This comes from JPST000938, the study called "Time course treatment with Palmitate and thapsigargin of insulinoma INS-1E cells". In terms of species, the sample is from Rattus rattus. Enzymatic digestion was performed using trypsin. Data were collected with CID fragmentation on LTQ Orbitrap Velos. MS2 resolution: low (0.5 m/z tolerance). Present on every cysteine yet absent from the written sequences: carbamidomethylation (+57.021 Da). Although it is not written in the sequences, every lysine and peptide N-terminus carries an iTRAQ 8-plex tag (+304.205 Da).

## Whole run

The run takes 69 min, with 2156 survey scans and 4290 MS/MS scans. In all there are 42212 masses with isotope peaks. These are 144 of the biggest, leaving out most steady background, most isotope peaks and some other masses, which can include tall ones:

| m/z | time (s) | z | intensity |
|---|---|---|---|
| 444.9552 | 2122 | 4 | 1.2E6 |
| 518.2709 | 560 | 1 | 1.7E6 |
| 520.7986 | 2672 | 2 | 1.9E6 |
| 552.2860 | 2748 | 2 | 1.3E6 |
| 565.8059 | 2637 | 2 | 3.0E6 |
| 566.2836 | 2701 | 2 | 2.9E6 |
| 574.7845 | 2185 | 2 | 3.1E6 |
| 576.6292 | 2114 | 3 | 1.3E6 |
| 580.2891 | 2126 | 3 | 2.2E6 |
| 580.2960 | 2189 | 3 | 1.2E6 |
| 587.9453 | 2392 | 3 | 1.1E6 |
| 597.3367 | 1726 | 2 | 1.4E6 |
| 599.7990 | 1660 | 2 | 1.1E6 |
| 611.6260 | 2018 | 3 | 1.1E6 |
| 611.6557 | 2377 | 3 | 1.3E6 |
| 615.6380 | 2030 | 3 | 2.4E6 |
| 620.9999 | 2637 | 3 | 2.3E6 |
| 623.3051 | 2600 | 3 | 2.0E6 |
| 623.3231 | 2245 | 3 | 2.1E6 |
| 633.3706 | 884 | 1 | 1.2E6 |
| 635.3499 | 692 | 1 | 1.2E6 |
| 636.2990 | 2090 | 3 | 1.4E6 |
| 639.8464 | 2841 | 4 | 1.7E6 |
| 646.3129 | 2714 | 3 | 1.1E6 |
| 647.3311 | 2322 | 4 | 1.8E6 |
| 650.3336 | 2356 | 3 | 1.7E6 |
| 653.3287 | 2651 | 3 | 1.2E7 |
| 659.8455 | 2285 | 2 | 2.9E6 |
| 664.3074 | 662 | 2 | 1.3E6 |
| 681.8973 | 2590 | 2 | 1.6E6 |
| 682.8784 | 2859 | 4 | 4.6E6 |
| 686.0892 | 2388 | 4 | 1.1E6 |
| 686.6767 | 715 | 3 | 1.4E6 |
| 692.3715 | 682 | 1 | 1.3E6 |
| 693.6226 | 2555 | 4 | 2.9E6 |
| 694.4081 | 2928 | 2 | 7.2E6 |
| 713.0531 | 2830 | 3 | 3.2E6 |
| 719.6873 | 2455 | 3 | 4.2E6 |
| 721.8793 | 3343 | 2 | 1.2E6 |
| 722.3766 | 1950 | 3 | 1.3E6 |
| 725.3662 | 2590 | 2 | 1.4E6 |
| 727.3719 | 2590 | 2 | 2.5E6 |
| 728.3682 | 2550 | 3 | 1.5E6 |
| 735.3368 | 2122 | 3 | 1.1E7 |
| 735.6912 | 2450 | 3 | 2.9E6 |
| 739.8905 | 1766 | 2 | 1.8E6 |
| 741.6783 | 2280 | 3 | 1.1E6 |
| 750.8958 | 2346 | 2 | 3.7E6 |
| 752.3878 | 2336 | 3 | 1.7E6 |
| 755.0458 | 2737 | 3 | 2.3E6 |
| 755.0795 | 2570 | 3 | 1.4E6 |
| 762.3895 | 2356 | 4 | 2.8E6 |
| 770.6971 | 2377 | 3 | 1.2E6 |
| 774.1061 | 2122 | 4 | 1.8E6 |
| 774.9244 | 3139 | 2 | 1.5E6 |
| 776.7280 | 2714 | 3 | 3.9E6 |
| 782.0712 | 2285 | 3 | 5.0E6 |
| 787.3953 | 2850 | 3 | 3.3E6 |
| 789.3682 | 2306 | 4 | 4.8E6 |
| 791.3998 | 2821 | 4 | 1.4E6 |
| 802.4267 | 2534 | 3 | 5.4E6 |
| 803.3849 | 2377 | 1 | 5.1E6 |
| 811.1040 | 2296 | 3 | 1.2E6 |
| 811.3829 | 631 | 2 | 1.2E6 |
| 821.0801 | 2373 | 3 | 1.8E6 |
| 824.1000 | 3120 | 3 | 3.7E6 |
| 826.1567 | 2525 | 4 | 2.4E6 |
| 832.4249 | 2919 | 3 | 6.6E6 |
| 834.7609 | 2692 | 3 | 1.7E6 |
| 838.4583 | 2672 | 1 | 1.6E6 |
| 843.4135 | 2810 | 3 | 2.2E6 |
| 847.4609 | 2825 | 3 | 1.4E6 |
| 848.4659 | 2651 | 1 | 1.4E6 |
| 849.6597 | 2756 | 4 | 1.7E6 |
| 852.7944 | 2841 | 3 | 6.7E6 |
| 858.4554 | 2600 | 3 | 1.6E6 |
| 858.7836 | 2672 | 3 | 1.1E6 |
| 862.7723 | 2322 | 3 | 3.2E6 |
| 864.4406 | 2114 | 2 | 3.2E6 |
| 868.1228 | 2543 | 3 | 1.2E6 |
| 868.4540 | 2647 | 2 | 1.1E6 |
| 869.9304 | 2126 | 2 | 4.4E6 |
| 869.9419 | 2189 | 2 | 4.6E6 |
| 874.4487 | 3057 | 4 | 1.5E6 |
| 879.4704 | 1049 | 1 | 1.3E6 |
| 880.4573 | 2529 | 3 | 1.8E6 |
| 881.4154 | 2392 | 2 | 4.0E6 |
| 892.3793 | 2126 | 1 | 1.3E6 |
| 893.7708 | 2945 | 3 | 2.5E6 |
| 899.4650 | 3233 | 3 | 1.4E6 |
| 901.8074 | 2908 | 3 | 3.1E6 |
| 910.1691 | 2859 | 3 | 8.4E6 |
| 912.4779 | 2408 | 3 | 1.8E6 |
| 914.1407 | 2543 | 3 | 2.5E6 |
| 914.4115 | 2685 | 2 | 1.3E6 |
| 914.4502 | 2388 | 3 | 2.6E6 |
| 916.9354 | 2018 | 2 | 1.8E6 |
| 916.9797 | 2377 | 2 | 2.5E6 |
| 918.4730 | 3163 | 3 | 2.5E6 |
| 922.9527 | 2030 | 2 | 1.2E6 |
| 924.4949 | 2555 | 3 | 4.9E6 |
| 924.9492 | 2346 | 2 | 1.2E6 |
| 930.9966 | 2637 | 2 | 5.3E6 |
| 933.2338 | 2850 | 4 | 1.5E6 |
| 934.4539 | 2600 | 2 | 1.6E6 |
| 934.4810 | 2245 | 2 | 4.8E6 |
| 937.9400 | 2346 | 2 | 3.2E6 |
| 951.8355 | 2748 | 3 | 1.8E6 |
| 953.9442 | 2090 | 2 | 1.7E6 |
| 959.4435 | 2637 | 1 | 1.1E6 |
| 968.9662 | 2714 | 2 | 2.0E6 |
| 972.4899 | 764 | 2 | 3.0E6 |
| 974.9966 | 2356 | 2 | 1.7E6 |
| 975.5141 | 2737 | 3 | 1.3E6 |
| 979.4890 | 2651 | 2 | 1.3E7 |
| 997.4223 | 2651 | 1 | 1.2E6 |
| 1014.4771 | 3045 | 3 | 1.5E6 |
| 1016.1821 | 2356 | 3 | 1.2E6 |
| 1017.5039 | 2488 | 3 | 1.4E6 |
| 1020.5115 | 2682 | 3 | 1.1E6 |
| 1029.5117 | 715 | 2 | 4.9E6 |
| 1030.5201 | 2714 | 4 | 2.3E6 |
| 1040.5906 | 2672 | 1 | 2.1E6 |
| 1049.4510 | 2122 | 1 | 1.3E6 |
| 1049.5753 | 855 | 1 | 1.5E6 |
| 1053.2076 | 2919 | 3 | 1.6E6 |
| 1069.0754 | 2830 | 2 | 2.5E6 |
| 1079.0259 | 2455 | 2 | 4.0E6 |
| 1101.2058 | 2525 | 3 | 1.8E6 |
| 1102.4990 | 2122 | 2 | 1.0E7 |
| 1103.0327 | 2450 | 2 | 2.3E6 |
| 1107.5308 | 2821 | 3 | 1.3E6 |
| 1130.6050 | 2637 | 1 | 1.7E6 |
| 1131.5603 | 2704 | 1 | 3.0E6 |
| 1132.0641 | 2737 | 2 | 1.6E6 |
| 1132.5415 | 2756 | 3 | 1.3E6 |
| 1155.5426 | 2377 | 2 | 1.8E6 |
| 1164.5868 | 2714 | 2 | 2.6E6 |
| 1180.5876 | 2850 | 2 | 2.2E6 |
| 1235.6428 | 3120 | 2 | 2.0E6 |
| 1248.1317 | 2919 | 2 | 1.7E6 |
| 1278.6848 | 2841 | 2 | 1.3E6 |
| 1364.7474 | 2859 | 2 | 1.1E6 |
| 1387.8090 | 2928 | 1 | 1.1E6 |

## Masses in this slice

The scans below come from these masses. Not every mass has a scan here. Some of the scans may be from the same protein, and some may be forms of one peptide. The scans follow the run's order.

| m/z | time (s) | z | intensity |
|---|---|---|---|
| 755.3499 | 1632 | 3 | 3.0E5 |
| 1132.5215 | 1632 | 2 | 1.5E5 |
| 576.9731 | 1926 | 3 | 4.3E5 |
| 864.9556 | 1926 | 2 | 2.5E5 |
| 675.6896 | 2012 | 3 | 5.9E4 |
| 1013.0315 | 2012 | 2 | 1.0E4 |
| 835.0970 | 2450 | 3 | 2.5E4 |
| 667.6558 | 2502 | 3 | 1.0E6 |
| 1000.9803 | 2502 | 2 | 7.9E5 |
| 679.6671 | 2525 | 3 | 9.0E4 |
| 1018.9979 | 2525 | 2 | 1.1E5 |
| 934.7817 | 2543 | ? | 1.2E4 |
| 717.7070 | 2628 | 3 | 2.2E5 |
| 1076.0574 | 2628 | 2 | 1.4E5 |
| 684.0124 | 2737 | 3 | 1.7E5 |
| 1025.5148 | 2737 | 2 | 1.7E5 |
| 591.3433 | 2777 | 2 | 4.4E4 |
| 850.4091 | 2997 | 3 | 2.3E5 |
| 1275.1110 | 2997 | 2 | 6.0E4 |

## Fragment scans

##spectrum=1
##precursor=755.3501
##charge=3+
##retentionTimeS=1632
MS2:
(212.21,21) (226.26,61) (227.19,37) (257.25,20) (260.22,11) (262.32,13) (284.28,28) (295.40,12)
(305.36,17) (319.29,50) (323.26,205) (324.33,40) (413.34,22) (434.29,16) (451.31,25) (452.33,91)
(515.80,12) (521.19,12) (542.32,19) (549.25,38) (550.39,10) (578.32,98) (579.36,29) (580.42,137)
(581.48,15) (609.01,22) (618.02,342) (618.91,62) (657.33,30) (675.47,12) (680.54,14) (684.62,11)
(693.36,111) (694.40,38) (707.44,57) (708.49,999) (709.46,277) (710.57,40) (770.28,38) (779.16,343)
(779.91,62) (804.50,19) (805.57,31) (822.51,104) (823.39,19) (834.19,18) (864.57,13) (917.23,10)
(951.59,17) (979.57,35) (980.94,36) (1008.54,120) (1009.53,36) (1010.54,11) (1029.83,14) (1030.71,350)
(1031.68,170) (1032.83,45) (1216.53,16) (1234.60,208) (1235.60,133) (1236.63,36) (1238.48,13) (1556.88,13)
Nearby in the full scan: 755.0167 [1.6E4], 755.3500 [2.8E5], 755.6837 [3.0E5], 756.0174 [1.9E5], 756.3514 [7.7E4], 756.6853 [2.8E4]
Likeliest peptide: FQQPPQPEGEEDGSDGSR
Certainty: almost certain
Alternative assignments: n/a
From: tRNA (cytosine(34)-C(5))-methyltransferase (Nsun2, D4A3S8, Rattus norvegicus)
Peak labels:
* 319.29 = y3 +GSR
* 434.29 = y4 +D
* 578.32 = y6 +GS
* 693.36 = y7 +D
* 822.51 = y8 +E
* 1008.54 = y10 +GE
* 1234.60 = y12 +PE
* 618.02 = y12(2+)
* 779.16 = y15(2+) +PPQ
* 452.33 = b1 +F
* 580.42 = b2 +Q
* 708.49 = b3 +Q
* 805.57 = b4 +P
* 1030.71 = b6 +PQ
* 657.33 = b9(2+) +PEG
* 609.01 = y12-H2O(2+)
* 579.36 = y6 isotope
* 581.48 = b2 isotope
* 694.40 = y7 isotope
* 709.46 = b3 isotope
* 823.39 = y8 isotope
* 1009.53 = y10 isotope
* 1031.68 = b6 isotope
* 1235.60 = y12 isotope

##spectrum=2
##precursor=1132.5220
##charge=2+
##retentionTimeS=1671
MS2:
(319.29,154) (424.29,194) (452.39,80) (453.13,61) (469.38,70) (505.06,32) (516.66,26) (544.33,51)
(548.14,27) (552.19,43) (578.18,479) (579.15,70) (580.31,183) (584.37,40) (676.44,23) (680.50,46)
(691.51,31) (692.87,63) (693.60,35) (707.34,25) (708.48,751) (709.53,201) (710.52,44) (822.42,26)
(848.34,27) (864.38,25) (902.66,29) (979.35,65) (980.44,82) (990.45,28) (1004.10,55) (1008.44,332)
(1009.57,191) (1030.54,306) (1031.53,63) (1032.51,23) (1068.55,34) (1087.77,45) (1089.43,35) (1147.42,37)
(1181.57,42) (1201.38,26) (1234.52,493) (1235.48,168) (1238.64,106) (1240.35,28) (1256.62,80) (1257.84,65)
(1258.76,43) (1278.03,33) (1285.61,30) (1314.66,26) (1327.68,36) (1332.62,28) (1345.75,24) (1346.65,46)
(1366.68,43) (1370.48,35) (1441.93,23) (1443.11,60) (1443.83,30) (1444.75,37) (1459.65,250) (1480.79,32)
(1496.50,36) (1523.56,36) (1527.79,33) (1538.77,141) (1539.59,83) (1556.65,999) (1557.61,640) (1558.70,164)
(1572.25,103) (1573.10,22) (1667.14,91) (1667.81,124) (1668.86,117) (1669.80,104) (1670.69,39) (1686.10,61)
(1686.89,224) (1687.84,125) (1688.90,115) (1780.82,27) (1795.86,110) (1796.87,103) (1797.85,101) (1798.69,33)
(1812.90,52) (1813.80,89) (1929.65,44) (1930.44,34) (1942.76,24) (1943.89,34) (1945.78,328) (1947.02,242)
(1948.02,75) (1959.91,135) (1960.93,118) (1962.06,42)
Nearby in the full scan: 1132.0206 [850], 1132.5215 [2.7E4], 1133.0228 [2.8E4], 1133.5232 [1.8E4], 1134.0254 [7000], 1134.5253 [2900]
Same neutral mass as scan 1, in a different charge state. The peaks in common include that scan's b2, b3, b6, y3, y6, y8, y10 and y12.
Likeliest peptide: FQQPPQPEGEEDGSDGSR
Certainty: almost certain
Alternative assignments: n/a
From: tRNA (cytosine(34)-C(5))-methyltransferase (Nsun2, D4A3S8, Rattus norvegicus)
Peak labels:
* 319.29 = y3 +GSR
* 578.18 = y6 +GSD
* 822.42 = y8 +ED
* 1008.44 = y10 +GE
* 1234.52 = y12 +PE
* 1459.65 = y14 +PQ
* 1556.65 = y15 +P
* 452.39 = b1 +F
* 580.31 = b2 +Q
* 708.48 = b3 +Q
* 902.66 = b5 +PP
* 1030.54 = b6 +Q
* 1256.62 = b8 +PE
* 1686.89 = b12
* 1945.78 = b15 +GSD
* 990.45 = y10-H2O
* 1538.77 = y15-H2O
* 1667.81 = y16-NH3
* 1795.86 = y17-NH3
* 691.51 = b3-NH3
* 1238.64 = b8-H2O
* 1813.80 = b14-NH3
* 424.29 = a1
* 680.50 = a3
* 579.15 = y6 isotope
* 709.53 = b3 isotope
* 1009.57 = y10 isotope
* 1031.53 = b6 isotope
* 1235.48 = y12 isotope
* 1539.59 = y15-H2O isotope
* 1557.61 = y15 isotope
* 1687.84 = b12 isotope
* 1796.87 = y17-NH3 isotope

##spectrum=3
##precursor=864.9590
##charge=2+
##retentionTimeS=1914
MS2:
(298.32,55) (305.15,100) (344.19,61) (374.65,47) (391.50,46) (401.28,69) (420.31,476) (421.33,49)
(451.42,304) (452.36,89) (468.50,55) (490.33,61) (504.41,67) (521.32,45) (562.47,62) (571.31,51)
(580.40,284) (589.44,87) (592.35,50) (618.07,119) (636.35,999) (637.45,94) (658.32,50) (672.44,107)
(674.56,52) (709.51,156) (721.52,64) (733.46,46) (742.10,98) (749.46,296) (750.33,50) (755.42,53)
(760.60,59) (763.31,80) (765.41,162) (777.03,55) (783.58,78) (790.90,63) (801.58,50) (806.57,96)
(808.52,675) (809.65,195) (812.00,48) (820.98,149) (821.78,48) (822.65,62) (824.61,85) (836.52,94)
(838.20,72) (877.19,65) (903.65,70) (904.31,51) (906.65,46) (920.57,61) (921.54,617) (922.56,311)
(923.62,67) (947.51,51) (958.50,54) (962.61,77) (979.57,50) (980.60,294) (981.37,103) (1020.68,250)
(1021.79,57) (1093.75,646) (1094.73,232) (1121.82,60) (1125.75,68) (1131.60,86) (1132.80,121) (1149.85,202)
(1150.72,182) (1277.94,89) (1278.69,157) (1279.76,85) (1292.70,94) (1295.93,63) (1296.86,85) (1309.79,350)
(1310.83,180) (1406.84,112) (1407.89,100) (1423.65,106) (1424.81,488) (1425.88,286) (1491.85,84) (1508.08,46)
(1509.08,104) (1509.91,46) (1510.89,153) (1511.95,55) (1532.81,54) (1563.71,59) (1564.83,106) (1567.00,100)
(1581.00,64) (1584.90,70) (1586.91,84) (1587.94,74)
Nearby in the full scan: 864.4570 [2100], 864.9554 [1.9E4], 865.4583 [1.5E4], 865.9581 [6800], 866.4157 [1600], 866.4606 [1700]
Likeliest peptide: DTDLGDVEEK
Certainty: almost certain
Alternative assignments: n/a
From: Sec1 family domain containing 2 (Scfd2, Q5U2R9, Rattus norvegicus)
Peak labels:
* 451.42 = y1 +K
* 580.40 = y2 +E
* 709.51 = y3 +E
* 808.52 = y4 +V
* 980.60 = y6 +GD
* 1093.75 = y7 +L
* 1309.79 = y9 +TD
* 420.31 = b1 +D
* 521.32 = b2 +T
* 636.35 = b3 +D
* 749.46 = b4 +L
* 806.57 = b5 +G
* 921.54 = b6 +D
* 1020.68 = b7 +V
* 1278.69 = b9 +EE
* 562.47 = y2-H2O
* 906.65 = y5-NH3
* 962.61 = y6-H2O
* 1292.70 = y9-NH3
* 903.65 = b6-H2O
* 1131.60 = b8-H2O
* 721.52 = a4
* 421.33 = b1 isotope
* 452.36 = y1 isotope
* 637.45 = b3 isotope
* 750.33 = b4 isotope
* 809.65 = y4 isotope
* 922.56 = b6 isotope
* 1021.79 = b7 isotope
* 1094.73 = y7 isotope
* 1279.76 = b9 isotope
* 1310.83 = y9 isotope

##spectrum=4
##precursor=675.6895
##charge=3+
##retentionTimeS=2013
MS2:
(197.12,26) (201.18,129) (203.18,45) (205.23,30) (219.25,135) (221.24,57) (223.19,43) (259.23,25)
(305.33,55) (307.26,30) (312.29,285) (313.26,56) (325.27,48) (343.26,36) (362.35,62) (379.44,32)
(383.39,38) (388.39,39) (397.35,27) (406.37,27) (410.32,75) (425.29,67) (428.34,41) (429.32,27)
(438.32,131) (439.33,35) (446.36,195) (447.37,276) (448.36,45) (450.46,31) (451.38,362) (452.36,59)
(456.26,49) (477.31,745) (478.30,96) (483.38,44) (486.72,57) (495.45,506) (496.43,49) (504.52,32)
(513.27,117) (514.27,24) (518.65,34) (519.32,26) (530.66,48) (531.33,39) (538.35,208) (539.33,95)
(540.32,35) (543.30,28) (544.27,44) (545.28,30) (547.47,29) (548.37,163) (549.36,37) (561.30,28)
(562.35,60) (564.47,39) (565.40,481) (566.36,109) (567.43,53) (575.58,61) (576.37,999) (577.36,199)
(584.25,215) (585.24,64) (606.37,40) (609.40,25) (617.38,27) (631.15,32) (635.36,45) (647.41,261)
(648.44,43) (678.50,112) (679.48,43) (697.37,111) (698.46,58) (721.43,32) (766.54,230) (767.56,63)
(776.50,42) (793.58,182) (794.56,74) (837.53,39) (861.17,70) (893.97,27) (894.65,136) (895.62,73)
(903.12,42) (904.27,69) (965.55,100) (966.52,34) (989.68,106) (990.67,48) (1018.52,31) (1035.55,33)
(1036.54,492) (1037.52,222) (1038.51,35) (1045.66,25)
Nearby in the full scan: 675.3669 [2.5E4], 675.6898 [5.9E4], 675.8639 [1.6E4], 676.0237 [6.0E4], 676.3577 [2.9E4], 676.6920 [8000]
Likeliest peptide: TAEDDEAPVDLNK
Certainty: almost certain
Alternative assignments: n/a
From: Phosphatidylinositol 4-phosphate 3-kinase C2 domain-containing subunit alpha (Pik3c2a, D3ZTF6, Rattus norvegicus)
Peak labels:
* 451.38 = y1 +K
* 565.40 = y2 +N
* 678.50 = y3 +L
* 793.58 = y4 +D
* 989.68 = y6 +PV
* 495.45 = y6(2+)
* 406.37 = b1 +T
* 477.31 = b2 +A
* 606.37 = b3 +E
* 721.43 = b4 +D
* 965.55 = b6 +DE
* 1036.54 = b7 +A
* 548.37 = y2-NH3
* 776.50 = y4-NH3
* 452.36 = y1 isotope
* 478.30 = b2 isotope
* 549.36 = y2-NH3 isotope
* 566.36 = y2 isotope
* 679.48 = y3 isotope
* 794.56 = y4 isotope
* 966.52 = b6 isotope
* 990.67 = y6 isotope
* 1037.52 = b7 isotope

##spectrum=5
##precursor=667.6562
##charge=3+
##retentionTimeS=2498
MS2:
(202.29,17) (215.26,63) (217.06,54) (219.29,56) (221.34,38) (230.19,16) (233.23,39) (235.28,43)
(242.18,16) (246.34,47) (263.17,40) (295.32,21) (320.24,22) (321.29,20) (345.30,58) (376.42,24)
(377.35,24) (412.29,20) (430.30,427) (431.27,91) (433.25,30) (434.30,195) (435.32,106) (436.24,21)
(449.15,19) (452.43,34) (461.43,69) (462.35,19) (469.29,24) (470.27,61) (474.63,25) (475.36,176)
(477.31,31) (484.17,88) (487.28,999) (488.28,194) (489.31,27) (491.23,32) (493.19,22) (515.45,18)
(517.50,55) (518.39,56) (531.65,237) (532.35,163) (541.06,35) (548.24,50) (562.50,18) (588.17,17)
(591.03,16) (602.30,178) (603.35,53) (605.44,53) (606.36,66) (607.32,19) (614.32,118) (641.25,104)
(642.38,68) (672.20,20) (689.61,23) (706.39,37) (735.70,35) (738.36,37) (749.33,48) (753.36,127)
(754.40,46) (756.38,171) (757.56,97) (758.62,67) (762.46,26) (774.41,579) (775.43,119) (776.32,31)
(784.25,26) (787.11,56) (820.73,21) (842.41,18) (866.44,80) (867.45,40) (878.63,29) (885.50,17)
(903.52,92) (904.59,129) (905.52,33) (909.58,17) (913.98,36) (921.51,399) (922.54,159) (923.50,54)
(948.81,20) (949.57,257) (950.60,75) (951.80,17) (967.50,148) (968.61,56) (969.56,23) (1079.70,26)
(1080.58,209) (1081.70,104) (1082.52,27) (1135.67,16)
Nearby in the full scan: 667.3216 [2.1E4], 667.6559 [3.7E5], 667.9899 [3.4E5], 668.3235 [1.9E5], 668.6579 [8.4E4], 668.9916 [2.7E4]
Likeliest peptide: EGDM(ox)LTLFDGDGPSAR
Certainty: almost certain
Alternative assignments: n/a
From: Seizure 6-like protein 2 (Sez6l2, A6I9J3, Rattus norvegicus)
Peak labels:
* 430.30 = y4
* 487.28 = y5 +G
* 602.30 = y6 +D
* 774.41 = y8 +DG
* 921.51 = y9 +F
* 461.43 = y9(2+)
* 434.30 = b1 +E
* 491.23 = b2 +G
* 606.36 = b3 +D
* 753.36 = b4 +M(ox)
* 866.44 = b5 +L
* 967.50 = b6 +T
* 1080.58 = b7 +L
* 614.32 = b8(2+) +F
* 913.98 = b15(2+)
* 412.29 = y4-H2O
* 469.29 = y5-H2O
* 470.27 = y5-NH3
* 641.25 = y7-H2O
* 949.57 = b6-H2O
* 431.27 = y4 isotope
* 488.28 = y5 isotope
* 603.35 = y6 isotope
* 607.32 = b3 isotope
* 754.40 = b4 isotope
* 775.43 = y8 isotope
* 867.45 = b5 isotope
* 922.54 = y9 isotope
* 950.60 = b6-H2O isotope
* 968.61 = b6 isotope
* 1081.70 = b7 isotope

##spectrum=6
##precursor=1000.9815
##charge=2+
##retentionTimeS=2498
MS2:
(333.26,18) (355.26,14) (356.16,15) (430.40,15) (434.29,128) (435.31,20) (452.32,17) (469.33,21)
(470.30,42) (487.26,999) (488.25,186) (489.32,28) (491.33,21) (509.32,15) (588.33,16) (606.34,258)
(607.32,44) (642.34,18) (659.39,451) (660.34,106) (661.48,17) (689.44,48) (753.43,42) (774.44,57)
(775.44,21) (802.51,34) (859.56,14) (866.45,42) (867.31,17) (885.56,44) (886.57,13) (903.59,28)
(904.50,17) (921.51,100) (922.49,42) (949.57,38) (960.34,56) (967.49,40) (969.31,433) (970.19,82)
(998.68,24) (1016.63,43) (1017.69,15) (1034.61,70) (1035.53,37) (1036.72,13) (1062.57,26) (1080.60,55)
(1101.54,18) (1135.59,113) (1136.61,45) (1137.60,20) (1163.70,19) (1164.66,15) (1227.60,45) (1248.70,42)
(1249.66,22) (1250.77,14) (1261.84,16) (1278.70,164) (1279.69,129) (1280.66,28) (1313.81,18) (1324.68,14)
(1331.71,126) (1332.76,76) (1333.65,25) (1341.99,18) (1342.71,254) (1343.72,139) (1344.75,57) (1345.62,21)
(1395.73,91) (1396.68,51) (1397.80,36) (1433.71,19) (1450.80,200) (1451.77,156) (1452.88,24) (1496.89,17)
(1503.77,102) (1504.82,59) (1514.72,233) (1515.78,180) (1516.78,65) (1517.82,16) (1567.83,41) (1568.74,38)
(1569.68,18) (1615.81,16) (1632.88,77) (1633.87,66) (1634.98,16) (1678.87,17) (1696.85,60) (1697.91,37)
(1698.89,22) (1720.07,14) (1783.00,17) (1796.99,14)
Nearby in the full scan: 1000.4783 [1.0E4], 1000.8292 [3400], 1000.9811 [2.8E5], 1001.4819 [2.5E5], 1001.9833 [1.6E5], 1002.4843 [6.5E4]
The same neutral mass as scan 5, in a different charge state and at about the same time. Shared peaks include that scan's b3, b4, b5, b6, b7, y5, y8 and y9.
Likeliest peptide: EGDM(ox)LTLFDGDGPSAR
Certainty: almost certain
Alternative assignments: n/a
From: Seizure 6-like protein 2 (Sez6l2, A6I9J3, Rattus norvegicus)
Peak labels:
* 333.26 = y3 +SAR
* 487.26 = y5 +GP
* 659.39 = y7 +GD
* 774.44 = y8 +D
* 921.51 = y9 +F
* 1034.61 = y10 +L
* 1135.59 = y11 +T
* 1248.70 = y12 +L
* 1395.73 = y13 +M(ox)
* 1567.83 = y15 +GD
* 434.29 = b1 +E
* 491.33 = b2 +G
* 606.34 = b3 +D
* 753.43 = b4 +M(ox)
* 866.45 = b5 +L
* 967.49 = b6 +T
* 1080.60 = b7 +L
* 1227.60 = b8 +F
* 1342.71 = b9 +D
* 1514.72 = b11 +GD
* 469.33 = y5-H2O
* 470.30 = y5-NH3
* 903.59 = y9-H2O
* 1016.63 = y10-H2O
* 949.57 = b6-H2O
* 1062.57 = b7-H2O
* 435.31 = b1 isotope
* 488.25 = y5 isotope
* 607.32 = b3 isotope
* 660.34 = y7 isotope
* 775.44 = y8 isotope
* 867.31 = b5 isotope
* 922.49 = y9 isotope
* 1017.69 = y10-H2O isotope
* 1035.53 = y10 isotope
* 1136.61 = y11 isotope
* 1249.66 = y12 isotope
* 1343.72 = b9 isotope
* 1396.68 = y13 isotope
* 1515.78 = b11 isotope
* 1568.74 = y15 isotope

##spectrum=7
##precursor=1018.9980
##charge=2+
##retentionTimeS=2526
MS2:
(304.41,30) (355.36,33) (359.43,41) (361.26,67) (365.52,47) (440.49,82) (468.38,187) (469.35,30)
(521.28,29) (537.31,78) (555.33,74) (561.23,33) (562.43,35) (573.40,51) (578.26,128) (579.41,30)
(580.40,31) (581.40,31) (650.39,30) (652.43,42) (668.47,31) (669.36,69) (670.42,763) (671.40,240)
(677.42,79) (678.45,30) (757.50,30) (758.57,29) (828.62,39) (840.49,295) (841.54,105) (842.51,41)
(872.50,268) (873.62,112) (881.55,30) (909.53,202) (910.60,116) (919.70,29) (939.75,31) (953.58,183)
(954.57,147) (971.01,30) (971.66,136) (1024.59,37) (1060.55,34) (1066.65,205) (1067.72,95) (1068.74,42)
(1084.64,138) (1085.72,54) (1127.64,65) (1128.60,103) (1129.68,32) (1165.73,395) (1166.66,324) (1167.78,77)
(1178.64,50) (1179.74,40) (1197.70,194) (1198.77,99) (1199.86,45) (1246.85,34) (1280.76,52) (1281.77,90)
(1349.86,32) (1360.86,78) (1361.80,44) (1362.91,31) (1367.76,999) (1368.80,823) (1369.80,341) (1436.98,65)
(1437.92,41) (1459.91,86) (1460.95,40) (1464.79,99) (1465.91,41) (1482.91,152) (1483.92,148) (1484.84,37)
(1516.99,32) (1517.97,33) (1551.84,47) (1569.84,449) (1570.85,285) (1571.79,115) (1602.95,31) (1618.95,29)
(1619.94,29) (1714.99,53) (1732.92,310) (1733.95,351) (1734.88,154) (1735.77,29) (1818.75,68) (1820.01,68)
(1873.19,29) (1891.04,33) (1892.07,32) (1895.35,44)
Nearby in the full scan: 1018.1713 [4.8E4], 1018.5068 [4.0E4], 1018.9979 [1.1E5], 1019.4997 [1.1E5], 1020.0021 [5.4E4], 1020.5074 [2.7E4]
Likeliest peptide: YSN(deam)SDVIIYVGCGER
Certainty: almost certain
Alternative assignments: n/a
From: V-type proton ATPase catalytic subunit A (Atp6v1a, A0A1W2Q641, Rattus norvegicus)
Peak labels:
* 304.41 = y2 +ER
* 361.26 = y3 +G
* 521.28 = y4 +C
* 578.26 = y5 +G
* 677.42 = y6 +V
* 840.49 = y7 +Y
* 1066.65 = y9 +II
* 1165.73 = y10 +V
* 1280.76 = y11 +D
* 1367.76 = y12 +S
* 1482.91 = y13 +N(deam)
* 1569.84 = y14 +S
* 468.38 = b1 +Y
* 555.33 = b2 +S
* 670.42 = b3 +N(deam)
* 757.50 = b4 +S
* 872.50 = b5 +D
* 971.66 = b6 +V
* 1084.64 = b7 +I
* 1197.70 = b8 +I
* 1360.86 = b9 +Y
* 1459.91 = b10 +V
* 1516.99 = b11 +G
* 561.23 = y5-NH3
* 1464.79 = y13-H2O
* 1551.84 = y14-H2O
* 537.31 = b2-H2O
* 652.43 = b3-H2O
* 440.49 = a1
* 953.58 = y8 or b6-H2O
* 469.35 = b1 isotope
* 579.41 = y5 isotope
* 671.40 = b3 isotope
* 678.45 = y6 isotope
* 841.54 = y7 isotope
* 873.62 = b5 isotope
* 1067.72 = y9 isotope
* 1085.72 = b7 isotope
* 1166.66 = y10 isotope
* 1198.77 = b8 isotope
* 1361.80 = b9 isotope
* 1368.80 = y12 isotope
* 1460.95 = b10 isotope
* 1465.91 = y13-H2O isotope
* 1483.92 = y13 isotope
* 1517.97 = b11 isotope
* 1570.85 = y14 isotope

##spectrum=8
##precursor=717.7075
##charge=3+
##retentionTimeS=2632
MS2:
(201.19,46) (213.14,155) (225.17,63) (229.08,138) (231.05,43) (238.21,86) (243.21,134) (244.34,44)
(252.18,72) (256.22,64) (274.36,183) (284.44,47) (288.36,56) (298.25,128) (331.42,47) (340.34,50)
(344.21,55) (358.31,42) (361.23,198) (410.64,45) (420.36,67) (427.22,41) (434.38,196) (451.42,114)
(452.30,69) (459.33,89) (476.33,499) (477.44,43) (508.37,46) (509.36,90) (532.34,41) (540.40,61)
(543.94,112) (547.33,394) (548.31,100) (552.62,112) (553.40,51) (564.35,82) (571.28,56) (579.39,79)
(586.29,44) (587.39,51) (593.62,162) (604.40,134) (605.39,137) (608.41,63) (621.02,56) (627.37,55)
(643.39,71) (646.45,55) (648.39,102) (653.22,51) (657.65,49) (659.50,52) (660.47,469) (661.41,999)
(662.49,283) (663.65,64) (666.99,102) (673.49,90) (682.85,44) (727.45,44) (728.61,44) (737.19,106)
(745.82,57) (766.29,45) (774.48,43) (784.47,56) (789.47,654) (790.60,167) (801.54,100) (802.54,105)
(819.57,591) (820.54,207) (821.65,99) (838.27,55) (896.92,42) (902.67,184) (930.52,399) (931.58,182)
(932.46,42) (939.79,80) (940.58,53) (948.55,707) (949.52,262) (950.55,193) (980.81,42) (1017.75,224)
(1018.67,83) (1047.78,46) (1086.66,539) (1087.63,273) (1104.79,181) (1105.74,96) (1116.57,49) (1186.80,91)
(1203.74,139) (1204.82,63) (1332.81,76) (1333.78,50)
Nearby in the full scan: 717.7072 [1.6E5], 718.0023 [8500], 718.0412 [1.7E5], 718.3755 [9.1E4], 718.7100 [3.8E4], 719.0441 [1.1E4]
Likeliest peptide: ELLELDSVETGGQDSVR
Certainty: almost certain
Alternative assignments: n/a
From: BAG cochaperone 4 (Bag4, A0ABZ3NN99, Rattus norvegicus)
Peak labels:
* 274.36 = y2 +VR
* 361.23 = y3 +S
* 476.33 = y4 +D
* 604.40 = y5 +Q
* 661.41 = y6 +G
* 819.57 = y8 +TG
* 948.55 = y9 +E
* 1047.78 = y10 +V
* 434.38 = b1 +E
* 547.33 = b2 +L
* 660.47 = b3 +L
* 789.47 = b4 +E
* 902.67 = b5 +L
* 1017.75 = b6 +D
* 1104.79 = b7 +S
* 1203.74 = b8 +V
* 1332.81 = b9 +E
* 666.99 = b9(2+)
* 774.48 = b12(2+) +TGG
* 939.79 = b15(2+) +QDS
* 256.22 = y2-H2O
* 459.33 = y4-NH3
* 586.29 = y5-H2O
* 587.39 = y5-NH3
* 643.39 = y6-H2O
* 1086.66 = b7-H2O
* 593.62 = b8-H2O(2+)
* 930.52 = b15-H2O(2+)
* 477.44 = y4 isotope
* 548.31 = b2 isotope
* 662.49 = y6 isotope
* 790.60 = b4 isotope
* 820.54 = y8 isotope
* 949.52 = y9 isotope
* 1018.67 = b6 isotope
* 1087.63 = b7-H2O isotope
* 1105.74 = b7 isotope
* 1204.82 = b8 isotope
* 1333.78 = b9 isotope

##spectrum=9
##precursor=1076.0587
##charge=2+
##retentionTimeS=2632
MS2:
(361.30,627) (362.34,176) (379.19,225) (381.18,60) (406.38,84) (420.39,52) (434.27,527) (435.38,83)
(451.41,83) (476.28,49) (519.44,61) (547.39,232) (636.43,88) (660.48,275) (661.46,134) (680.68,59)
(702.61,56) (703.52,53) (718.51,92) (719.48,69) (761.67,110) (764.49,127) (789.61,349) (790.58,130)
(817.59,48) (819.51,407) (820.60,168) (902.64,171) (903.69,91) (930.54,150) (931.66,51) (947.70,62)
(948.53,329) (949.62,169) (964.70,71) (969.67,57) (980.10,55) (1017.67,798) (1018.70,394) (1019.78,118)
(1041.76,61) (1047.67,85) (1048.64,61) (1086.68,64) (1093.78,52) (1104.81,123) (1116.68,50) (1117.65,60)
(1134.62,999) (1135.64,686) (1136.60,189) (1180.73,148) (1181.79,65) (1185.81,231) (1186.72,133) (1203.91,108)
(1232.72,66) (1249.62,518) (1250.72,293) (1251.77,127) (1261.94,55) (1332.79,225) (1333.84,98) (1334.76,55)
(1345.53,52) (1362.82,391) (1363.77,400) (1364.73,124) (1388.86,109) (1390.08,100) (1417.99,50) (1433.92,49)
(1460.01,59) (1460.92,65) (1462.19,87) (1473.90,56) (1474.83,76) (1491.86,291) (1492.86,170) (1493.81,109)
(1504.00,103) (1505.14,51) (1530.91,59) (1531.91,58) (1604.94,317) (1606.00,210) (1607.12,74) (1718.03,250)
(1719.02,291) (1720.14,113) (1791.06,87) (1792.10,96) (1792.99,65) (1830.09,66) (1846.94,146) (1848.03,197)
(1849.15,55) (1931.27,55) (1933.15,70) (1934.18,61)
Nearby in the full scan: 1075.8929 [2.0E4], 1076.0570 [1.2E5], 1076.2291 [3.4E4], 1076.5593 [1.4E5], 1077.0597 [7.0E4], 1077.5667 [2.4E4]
The same neutral mass as scan 8, at another charge and at about the same time. The peaks in common include scan 8's b7, b8, b9, y3, y4, y8, y9 and y10.
Likeliest peptide: ELLELDSVETGGQDSVR
Certainty: almost certain
Alternative assignments: n/a
From: BAG cochaperone 4 (Bag4, A0ABZ3NN99, Rattus norvegicus)
Peak labels:
* 361.30 = y3 +SVR
* 476.28 = y4 +D
* 718.51 = y7 +GGQ
* 819.51 = y8 +T
* 948.53 = y9 +E
* 1047.67 = y10 +V
* 1134.62 = y11 +S
* 1249.62 = y12 +D
* 1362.82 = y13 +L
* 1491.86 = y14 +E
* 1604.94 = y15 +L
* 1718.03 = y16 +L
* 434.27 = b1 +E
* 547.39 = b2 +L
* 660.48 = b3 +L
* 789.61 = b4 +E
* 902.64 = b5 +L
* 1017.67 = b6 +D
* 1104.81 = b7 +S
* 1203.91 = b8 +V
* 1332.79 = b9 +E
* 1433.92 = b10 +T
* 1791.06 = b14
* 930.54 = y9-H2O
* 1116.68 = y11-H2O
* 1117.65 = y11-NH3
* 1232.72 = y12-NH3
* 1474.83 = y14-NH3
* 1086.68 = b7-H2O
* 1185.81 = b8-H2O
* 1530.91 = b12-NH3
* 406.38 = a1
* 519.44 = a2
* 362.34 = y3 isotope
* 435.38 = b1 isotope
* 790.58 = b4 isotope
* 820.60 = y8 isotope
* 903.69 = b5 isotope
* 931.66 = y9-H2O isotope
* 949.62 = y9 isotope
* 1018.70 = b6 isotope
* 1048.64 = y10 isotope
* 1135.64 = y11 isotope
* 1186.72 = b8-H2O isotope
* 1250.72 = y12 isotope
* 1333.84 = b9 isotope
* 1363.77 = y13 isotope
* 1492.86 = y14 isotope
* 1531.91 = b12-NH3 isotope
* 1606.00 = y15 isotope
* 1719.02 = y16 isotope
* 1792.10 = b14 isotope

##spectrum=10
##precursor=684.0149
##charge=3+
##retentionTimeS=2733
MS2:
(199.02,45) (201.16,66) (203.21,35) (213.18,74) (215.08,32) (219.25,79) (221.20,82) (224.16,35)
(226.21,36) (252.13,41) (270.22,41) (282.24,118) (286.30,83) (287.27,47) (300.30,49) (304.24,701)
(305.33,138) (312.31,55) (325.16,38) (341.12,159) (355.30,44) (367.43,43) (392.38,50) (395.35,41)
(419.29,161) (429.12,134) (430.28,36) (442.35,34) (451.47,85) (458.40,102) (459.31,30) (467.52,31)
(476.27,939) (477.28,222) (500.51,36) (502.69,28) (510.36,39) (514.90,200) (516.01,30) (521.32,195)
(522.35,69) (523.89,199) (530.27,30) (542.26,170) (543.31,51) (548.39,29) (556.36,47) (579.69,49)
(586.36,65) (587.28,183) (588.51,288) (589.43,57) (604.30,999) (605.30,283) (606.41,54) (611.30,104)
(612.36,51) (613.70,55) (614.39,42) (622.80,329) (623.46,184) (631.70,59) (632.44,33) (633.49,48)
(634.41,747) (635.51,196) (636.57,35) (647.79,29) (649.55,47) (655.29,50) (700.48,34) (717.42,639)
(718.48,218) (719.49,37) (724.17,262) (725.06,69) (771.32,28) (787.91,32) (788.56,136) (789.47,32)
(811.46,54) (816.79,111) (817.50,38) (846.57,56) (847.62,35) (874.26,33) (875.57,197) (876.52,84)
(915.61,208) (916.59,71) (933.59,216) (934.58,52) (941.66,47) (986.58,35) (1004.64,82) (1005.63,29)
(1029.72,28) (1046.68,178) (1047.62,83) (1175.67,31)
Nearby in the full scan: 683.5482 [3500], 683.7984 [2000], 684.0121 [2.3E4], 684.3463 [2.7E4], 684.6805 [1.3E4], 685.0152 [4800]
Likeliest peptide: SELPDSIESALQGDER
Certainty: almost certain
Alternative assignments: n/a
From: E3 ubiquitin-protein ligase (Hectd1, D3ZLS5, Rattus norvegicus)
Peak labels:
* 304.24 = y2 +ER
* 419.29 = y3 +D
* 476.27 = y4 +G
* 604.30 = y5 +Q
* 717.42 = y6 +L
* 788.56 = y7 +A
* 875.57 = y8 +S
* 1004.64 = y9 +E
* 392.38 = b1 +S
* 521.32 = b2 +E
* 634.41 = b3 +L
* 846.57 = b5 +PD
* 933.59 = b6 +S
* 1046.68 = b7 +I
* 523.89 = b7(2+)
* 1175.67 = b8 +E
* 588.51 = b8(2+)
* 724.17 = b11(2+) +SAL
* 816.79 = b13(2+) +QG
* 286.30 = y2-H2O
* 586.36 = y5-H2O
* 587.28 = y5-NH3
* 915.61 = b6-H2O
* 622.80 = b9-H2O(2+)
* 477.28 = y4 isotope
* 522.35 = b2 isotope
* 605.30 = y5 isotope
* 635.51 = b3 isotope
* 718.48 = y6 isotope
* 789.47 = y7 isotope
* 847.62 = b5 isotope
* 876.52 = y8 isotope
* 916.59 = b6-H2O isotope
* 934.58 = b6 isotope
* 1005.63 = y9 isotope
* 1047.62 = b7 isotope

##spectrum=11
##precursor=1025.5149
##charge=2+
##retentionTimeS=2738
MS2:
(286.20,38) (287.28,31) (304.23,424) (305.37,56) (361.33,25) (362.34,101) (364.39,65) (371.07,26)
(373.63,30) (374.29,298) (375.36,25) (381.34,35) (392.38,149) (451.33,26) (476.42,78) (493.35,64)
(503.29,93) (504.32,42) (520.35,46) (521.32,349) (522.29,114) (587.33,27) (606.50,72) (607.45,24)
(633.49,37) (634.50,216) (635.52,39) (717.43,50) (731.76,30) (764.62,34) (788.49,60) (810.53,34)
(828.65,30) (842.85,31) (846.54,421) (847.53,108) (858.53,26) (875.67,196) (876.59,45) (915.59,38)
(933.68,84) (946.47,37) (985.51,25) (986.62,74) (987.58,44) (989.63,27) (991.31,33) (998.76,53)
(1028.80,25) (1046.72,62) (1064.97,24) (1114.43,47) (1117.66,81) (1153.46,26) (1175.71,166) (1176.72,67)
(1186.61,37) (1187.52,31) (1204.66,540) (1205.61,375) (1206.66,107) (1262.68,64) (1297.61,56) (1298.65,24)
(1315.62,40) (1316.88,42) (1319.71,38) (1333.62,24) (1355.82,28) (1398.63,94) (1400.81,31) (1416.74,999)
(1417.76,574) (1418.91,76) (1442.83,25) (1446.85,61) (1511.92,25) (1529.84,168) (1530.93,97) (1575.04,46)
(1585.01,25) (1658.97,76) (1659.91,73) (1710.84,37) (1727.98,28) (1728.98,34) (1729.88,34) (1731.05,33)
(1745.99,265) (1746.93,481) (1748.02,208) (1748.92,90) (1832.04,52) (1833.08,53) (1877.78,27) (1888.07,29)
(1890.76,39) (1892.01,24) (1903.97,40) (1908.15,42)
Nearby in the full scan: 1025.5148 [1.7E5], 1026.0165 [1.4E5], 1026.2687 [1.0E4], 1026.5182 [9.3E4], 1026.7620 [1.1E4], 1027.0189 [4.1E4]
The same neutral mass as scan 10, in a different charge state and at about the same time. Shared peaks include scan 10's b6, b7, b8, y2, y4, y6, y7 and y8.
Likeliest peptide: SELPDSIESALQGDER
Certainty: almost certain
Alternative assignments: n/a
From: E3 ubiquitin-protein ligase (Hectd1, D3ZLS5, Rattus norvegicus)
Peak labels:
* 304.23 = y2 +ER
* 476.42 = y4 +GD
* 717.43 = y6 +LQ
* 788.49 = y7 +A
* 875.67 = y8 +S
* 1117.66 = y10 +IE
* 1204.66 = y11 +S
* 1319.71 = y12 +D
* 1416.74 = y13 +P
* 1529.84 = y14 +L
* 1658.97 = y15 +E
* 392.38 = b1 +S
* 521.32 = b2 +E
* 634.50 = b3 +L
* 846.54 = b5 +PD
* 933.68 = b6 +S
* 1046.72 = b7 +I
* 1175.71 = b8 +E
* 1262.68 = b9 +S
* 1333.62 = b10 +A
* 1446.85 = b11 +L
* 1575.04 = b12 +Q
* 1746.93 = b14 +GD
* 286.20 = y2-H2O
* 587.33 = y5-NH3
* 858.53 = y8-NH3
* 986.62 = y9-H2O
* 1186.61 = y11-H2O
* 828.65 = b5-H2O
* 915.59 = b6-H2O
* 1728.98 = b14-H2O
* 364.39 = a1
* 493.35 = a2
* 606.50 = a3
* 522.29 = b2 isotope
* 635.52 = b3 isotope
* 847.53 = b5 isotope
* 876.59 = y8 isotope
* 1176.72 = b8 isotope
* 1187.52 = y11-H2O isotope
* 1205.61 = y11 isotope
* 1417.76 = y13 isotope
* 1530.93 = y14 isotope
* 1659.91 = y15 isotope
* 1748.02 = b14 isotope

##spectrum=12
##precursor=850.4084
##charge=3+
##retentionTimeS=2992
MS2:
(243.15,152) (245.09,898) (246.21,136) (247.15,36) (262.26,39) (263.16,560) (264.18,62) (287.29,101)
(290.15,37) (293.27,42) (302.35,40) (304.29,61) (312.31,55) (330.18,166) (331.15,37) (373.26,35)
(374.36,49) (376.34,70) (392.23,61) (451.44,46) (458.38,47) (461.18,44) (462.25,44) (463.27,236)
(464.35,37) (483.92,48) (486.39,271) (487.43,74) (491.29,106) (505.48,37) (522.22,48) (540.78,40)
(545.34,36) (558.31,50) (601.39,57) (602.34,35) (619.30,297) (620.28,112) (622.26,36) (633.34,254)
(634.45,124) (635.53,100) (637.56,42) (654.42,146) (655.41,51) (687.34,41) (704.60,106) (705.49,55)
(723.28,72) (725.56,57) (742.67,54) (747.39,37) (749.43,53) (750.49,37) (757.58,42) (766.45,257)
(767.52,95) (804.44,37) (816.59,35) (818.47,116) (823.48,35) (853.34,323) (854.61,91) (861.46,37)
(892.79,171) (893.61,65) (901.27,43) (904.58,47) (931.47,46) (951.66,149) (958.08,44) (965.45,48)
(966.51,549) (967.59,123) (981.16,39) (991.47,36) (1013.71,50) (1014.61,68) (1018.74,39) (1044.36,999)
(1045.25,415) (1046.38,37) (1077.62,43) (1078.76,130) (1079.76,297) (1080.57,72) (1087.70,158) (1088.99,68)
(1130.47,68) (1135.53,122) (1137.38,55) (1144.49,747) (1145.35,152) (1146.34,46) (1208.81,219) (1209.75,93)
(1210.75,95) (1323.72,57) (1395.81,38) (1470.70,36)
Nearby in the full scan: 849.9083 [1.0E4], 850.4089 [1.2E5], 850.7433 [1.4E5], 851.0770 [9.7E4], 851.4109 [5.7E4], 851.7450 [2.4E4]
Likeliest peptide: ADYAQLLEDM(ox)QNAFRSLED
Certainty: almost certain
Alternative assignments: n/a
From: V-type proton ATPase catalytic subunit A (Atp6v1a, A0A1W2Q641, Rattus norvegicus)
Peak labels:
* 263.16 = y2 +ED
* 463.27 = y4 +SL
* 619.30 = y5 +R
* 766.45 = y6 +F
* 951.66 = y8 +NA
* 491.29 = b2 +AD
* 654.42 = b3 +Y
* 725.56 = b4 +A
* 853.34 = b5 +Q
* 1323.72 = b9
* 892.79 = b13(2+)
* 1044.36 = b15(2+) +FR
* 1144.49 = b17(2+) +SL
* 245.09 = y2-H2O
* 601.39 = y5-H2O
* 749.43 = y6-NH3
* 1078.76 = b16-H2O(2+) or y18-H2O(2+)
* 1079.76 = b7 or y9
* 1087.70 = y18(2+) or b16(2+)
* 1135.53 = b17-H2O(2+) or b17-NH3(2+)
* 1208.81 = b8 or b18(2+)
* 464.35 = y4 isotope
* 620.28 = y5 isotope
* 655.41 = b3 isotope
* 767.52 = y6 isotope

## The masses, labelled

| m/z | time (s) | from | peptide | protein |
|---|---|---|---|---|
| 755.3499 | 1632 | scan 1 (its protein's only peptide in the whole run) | FQQPPQPEGEEDGSDGSR | Nsun2 (rests on one peptide) |
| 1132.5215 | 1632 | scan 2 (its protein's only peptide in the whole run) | FQQPPQPEGEEDGSDGSR | Nsun2 (rests on one peptide) |
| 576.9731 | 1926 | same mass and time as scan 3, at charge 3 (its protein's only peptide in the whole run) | DTDLGDVEEK | Scfd2 (rests on one peptide) |
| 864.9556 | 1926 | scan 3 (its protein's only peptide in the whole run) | DTDLGDVEEK | Scfd2 (rests on one peptide) |
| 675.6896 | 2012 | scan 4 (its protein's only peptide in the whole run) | TAEDDEAPVDLNK | Pik3c2a (rests on one peptide) |
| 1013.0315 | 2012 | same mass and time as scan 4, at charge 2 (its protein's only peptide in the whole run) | TAEDDEAPVDLNK | Pik3c2a (rests on one peptide) |
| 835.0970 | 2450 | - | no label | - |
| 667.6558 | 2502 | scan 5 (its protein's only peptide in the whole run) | EGDM(ox)LTLFDGDGPSAR | Sez6l2 (rests on one peptide) |
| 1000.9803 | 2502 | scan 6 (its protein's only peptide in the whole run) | EGDM(ox)LTLFDGDGPSAR | Sez6l2 (rests on one peptide) |
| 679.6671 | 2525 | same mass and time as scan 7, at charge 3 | YSN(deam)SDVIIYVGCGER | Atp6v1a |
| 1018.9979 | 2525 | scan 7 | YSN(deam)SDVIIYVGCGER | Atp6v1a |
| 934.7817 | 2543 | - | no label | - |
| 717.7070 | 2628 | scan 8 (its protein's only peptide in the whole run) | ELLELDSVETGGQDSVR | Bag4 (rests on one peptide) |
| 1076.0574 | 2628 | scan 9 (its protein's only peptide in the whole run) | ELLELDSVETGGQDSVR | Bag4 (rests on one peptide) |
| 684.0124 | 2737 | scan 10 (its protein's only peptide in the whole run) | SELPDSIESALQGDER | Hectd1 (rests on one peptide) |
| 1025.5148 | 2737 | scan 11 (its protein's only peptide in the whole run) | SELPDSIESALQGDER | Hectd1 (rests on one peptide) |
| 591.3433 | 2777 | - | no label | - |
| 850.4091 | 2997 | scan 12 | ADYAQLLEDM(ox)QNAFRSLED | Atp6v1a |
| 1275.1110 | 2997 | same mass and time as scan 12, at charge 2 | ADYAQLLEDM(ox)QNAFRSLED | Atp6v1a |

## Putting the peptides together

- Scans 7 and 12: 2 peptides of V-type proton ATPase catalytic subunit A (Atp6v1a, A0A1W2Q641, Rattus norvegicus). These scans cover residues 312-326 and 645-663 of its 663 residues.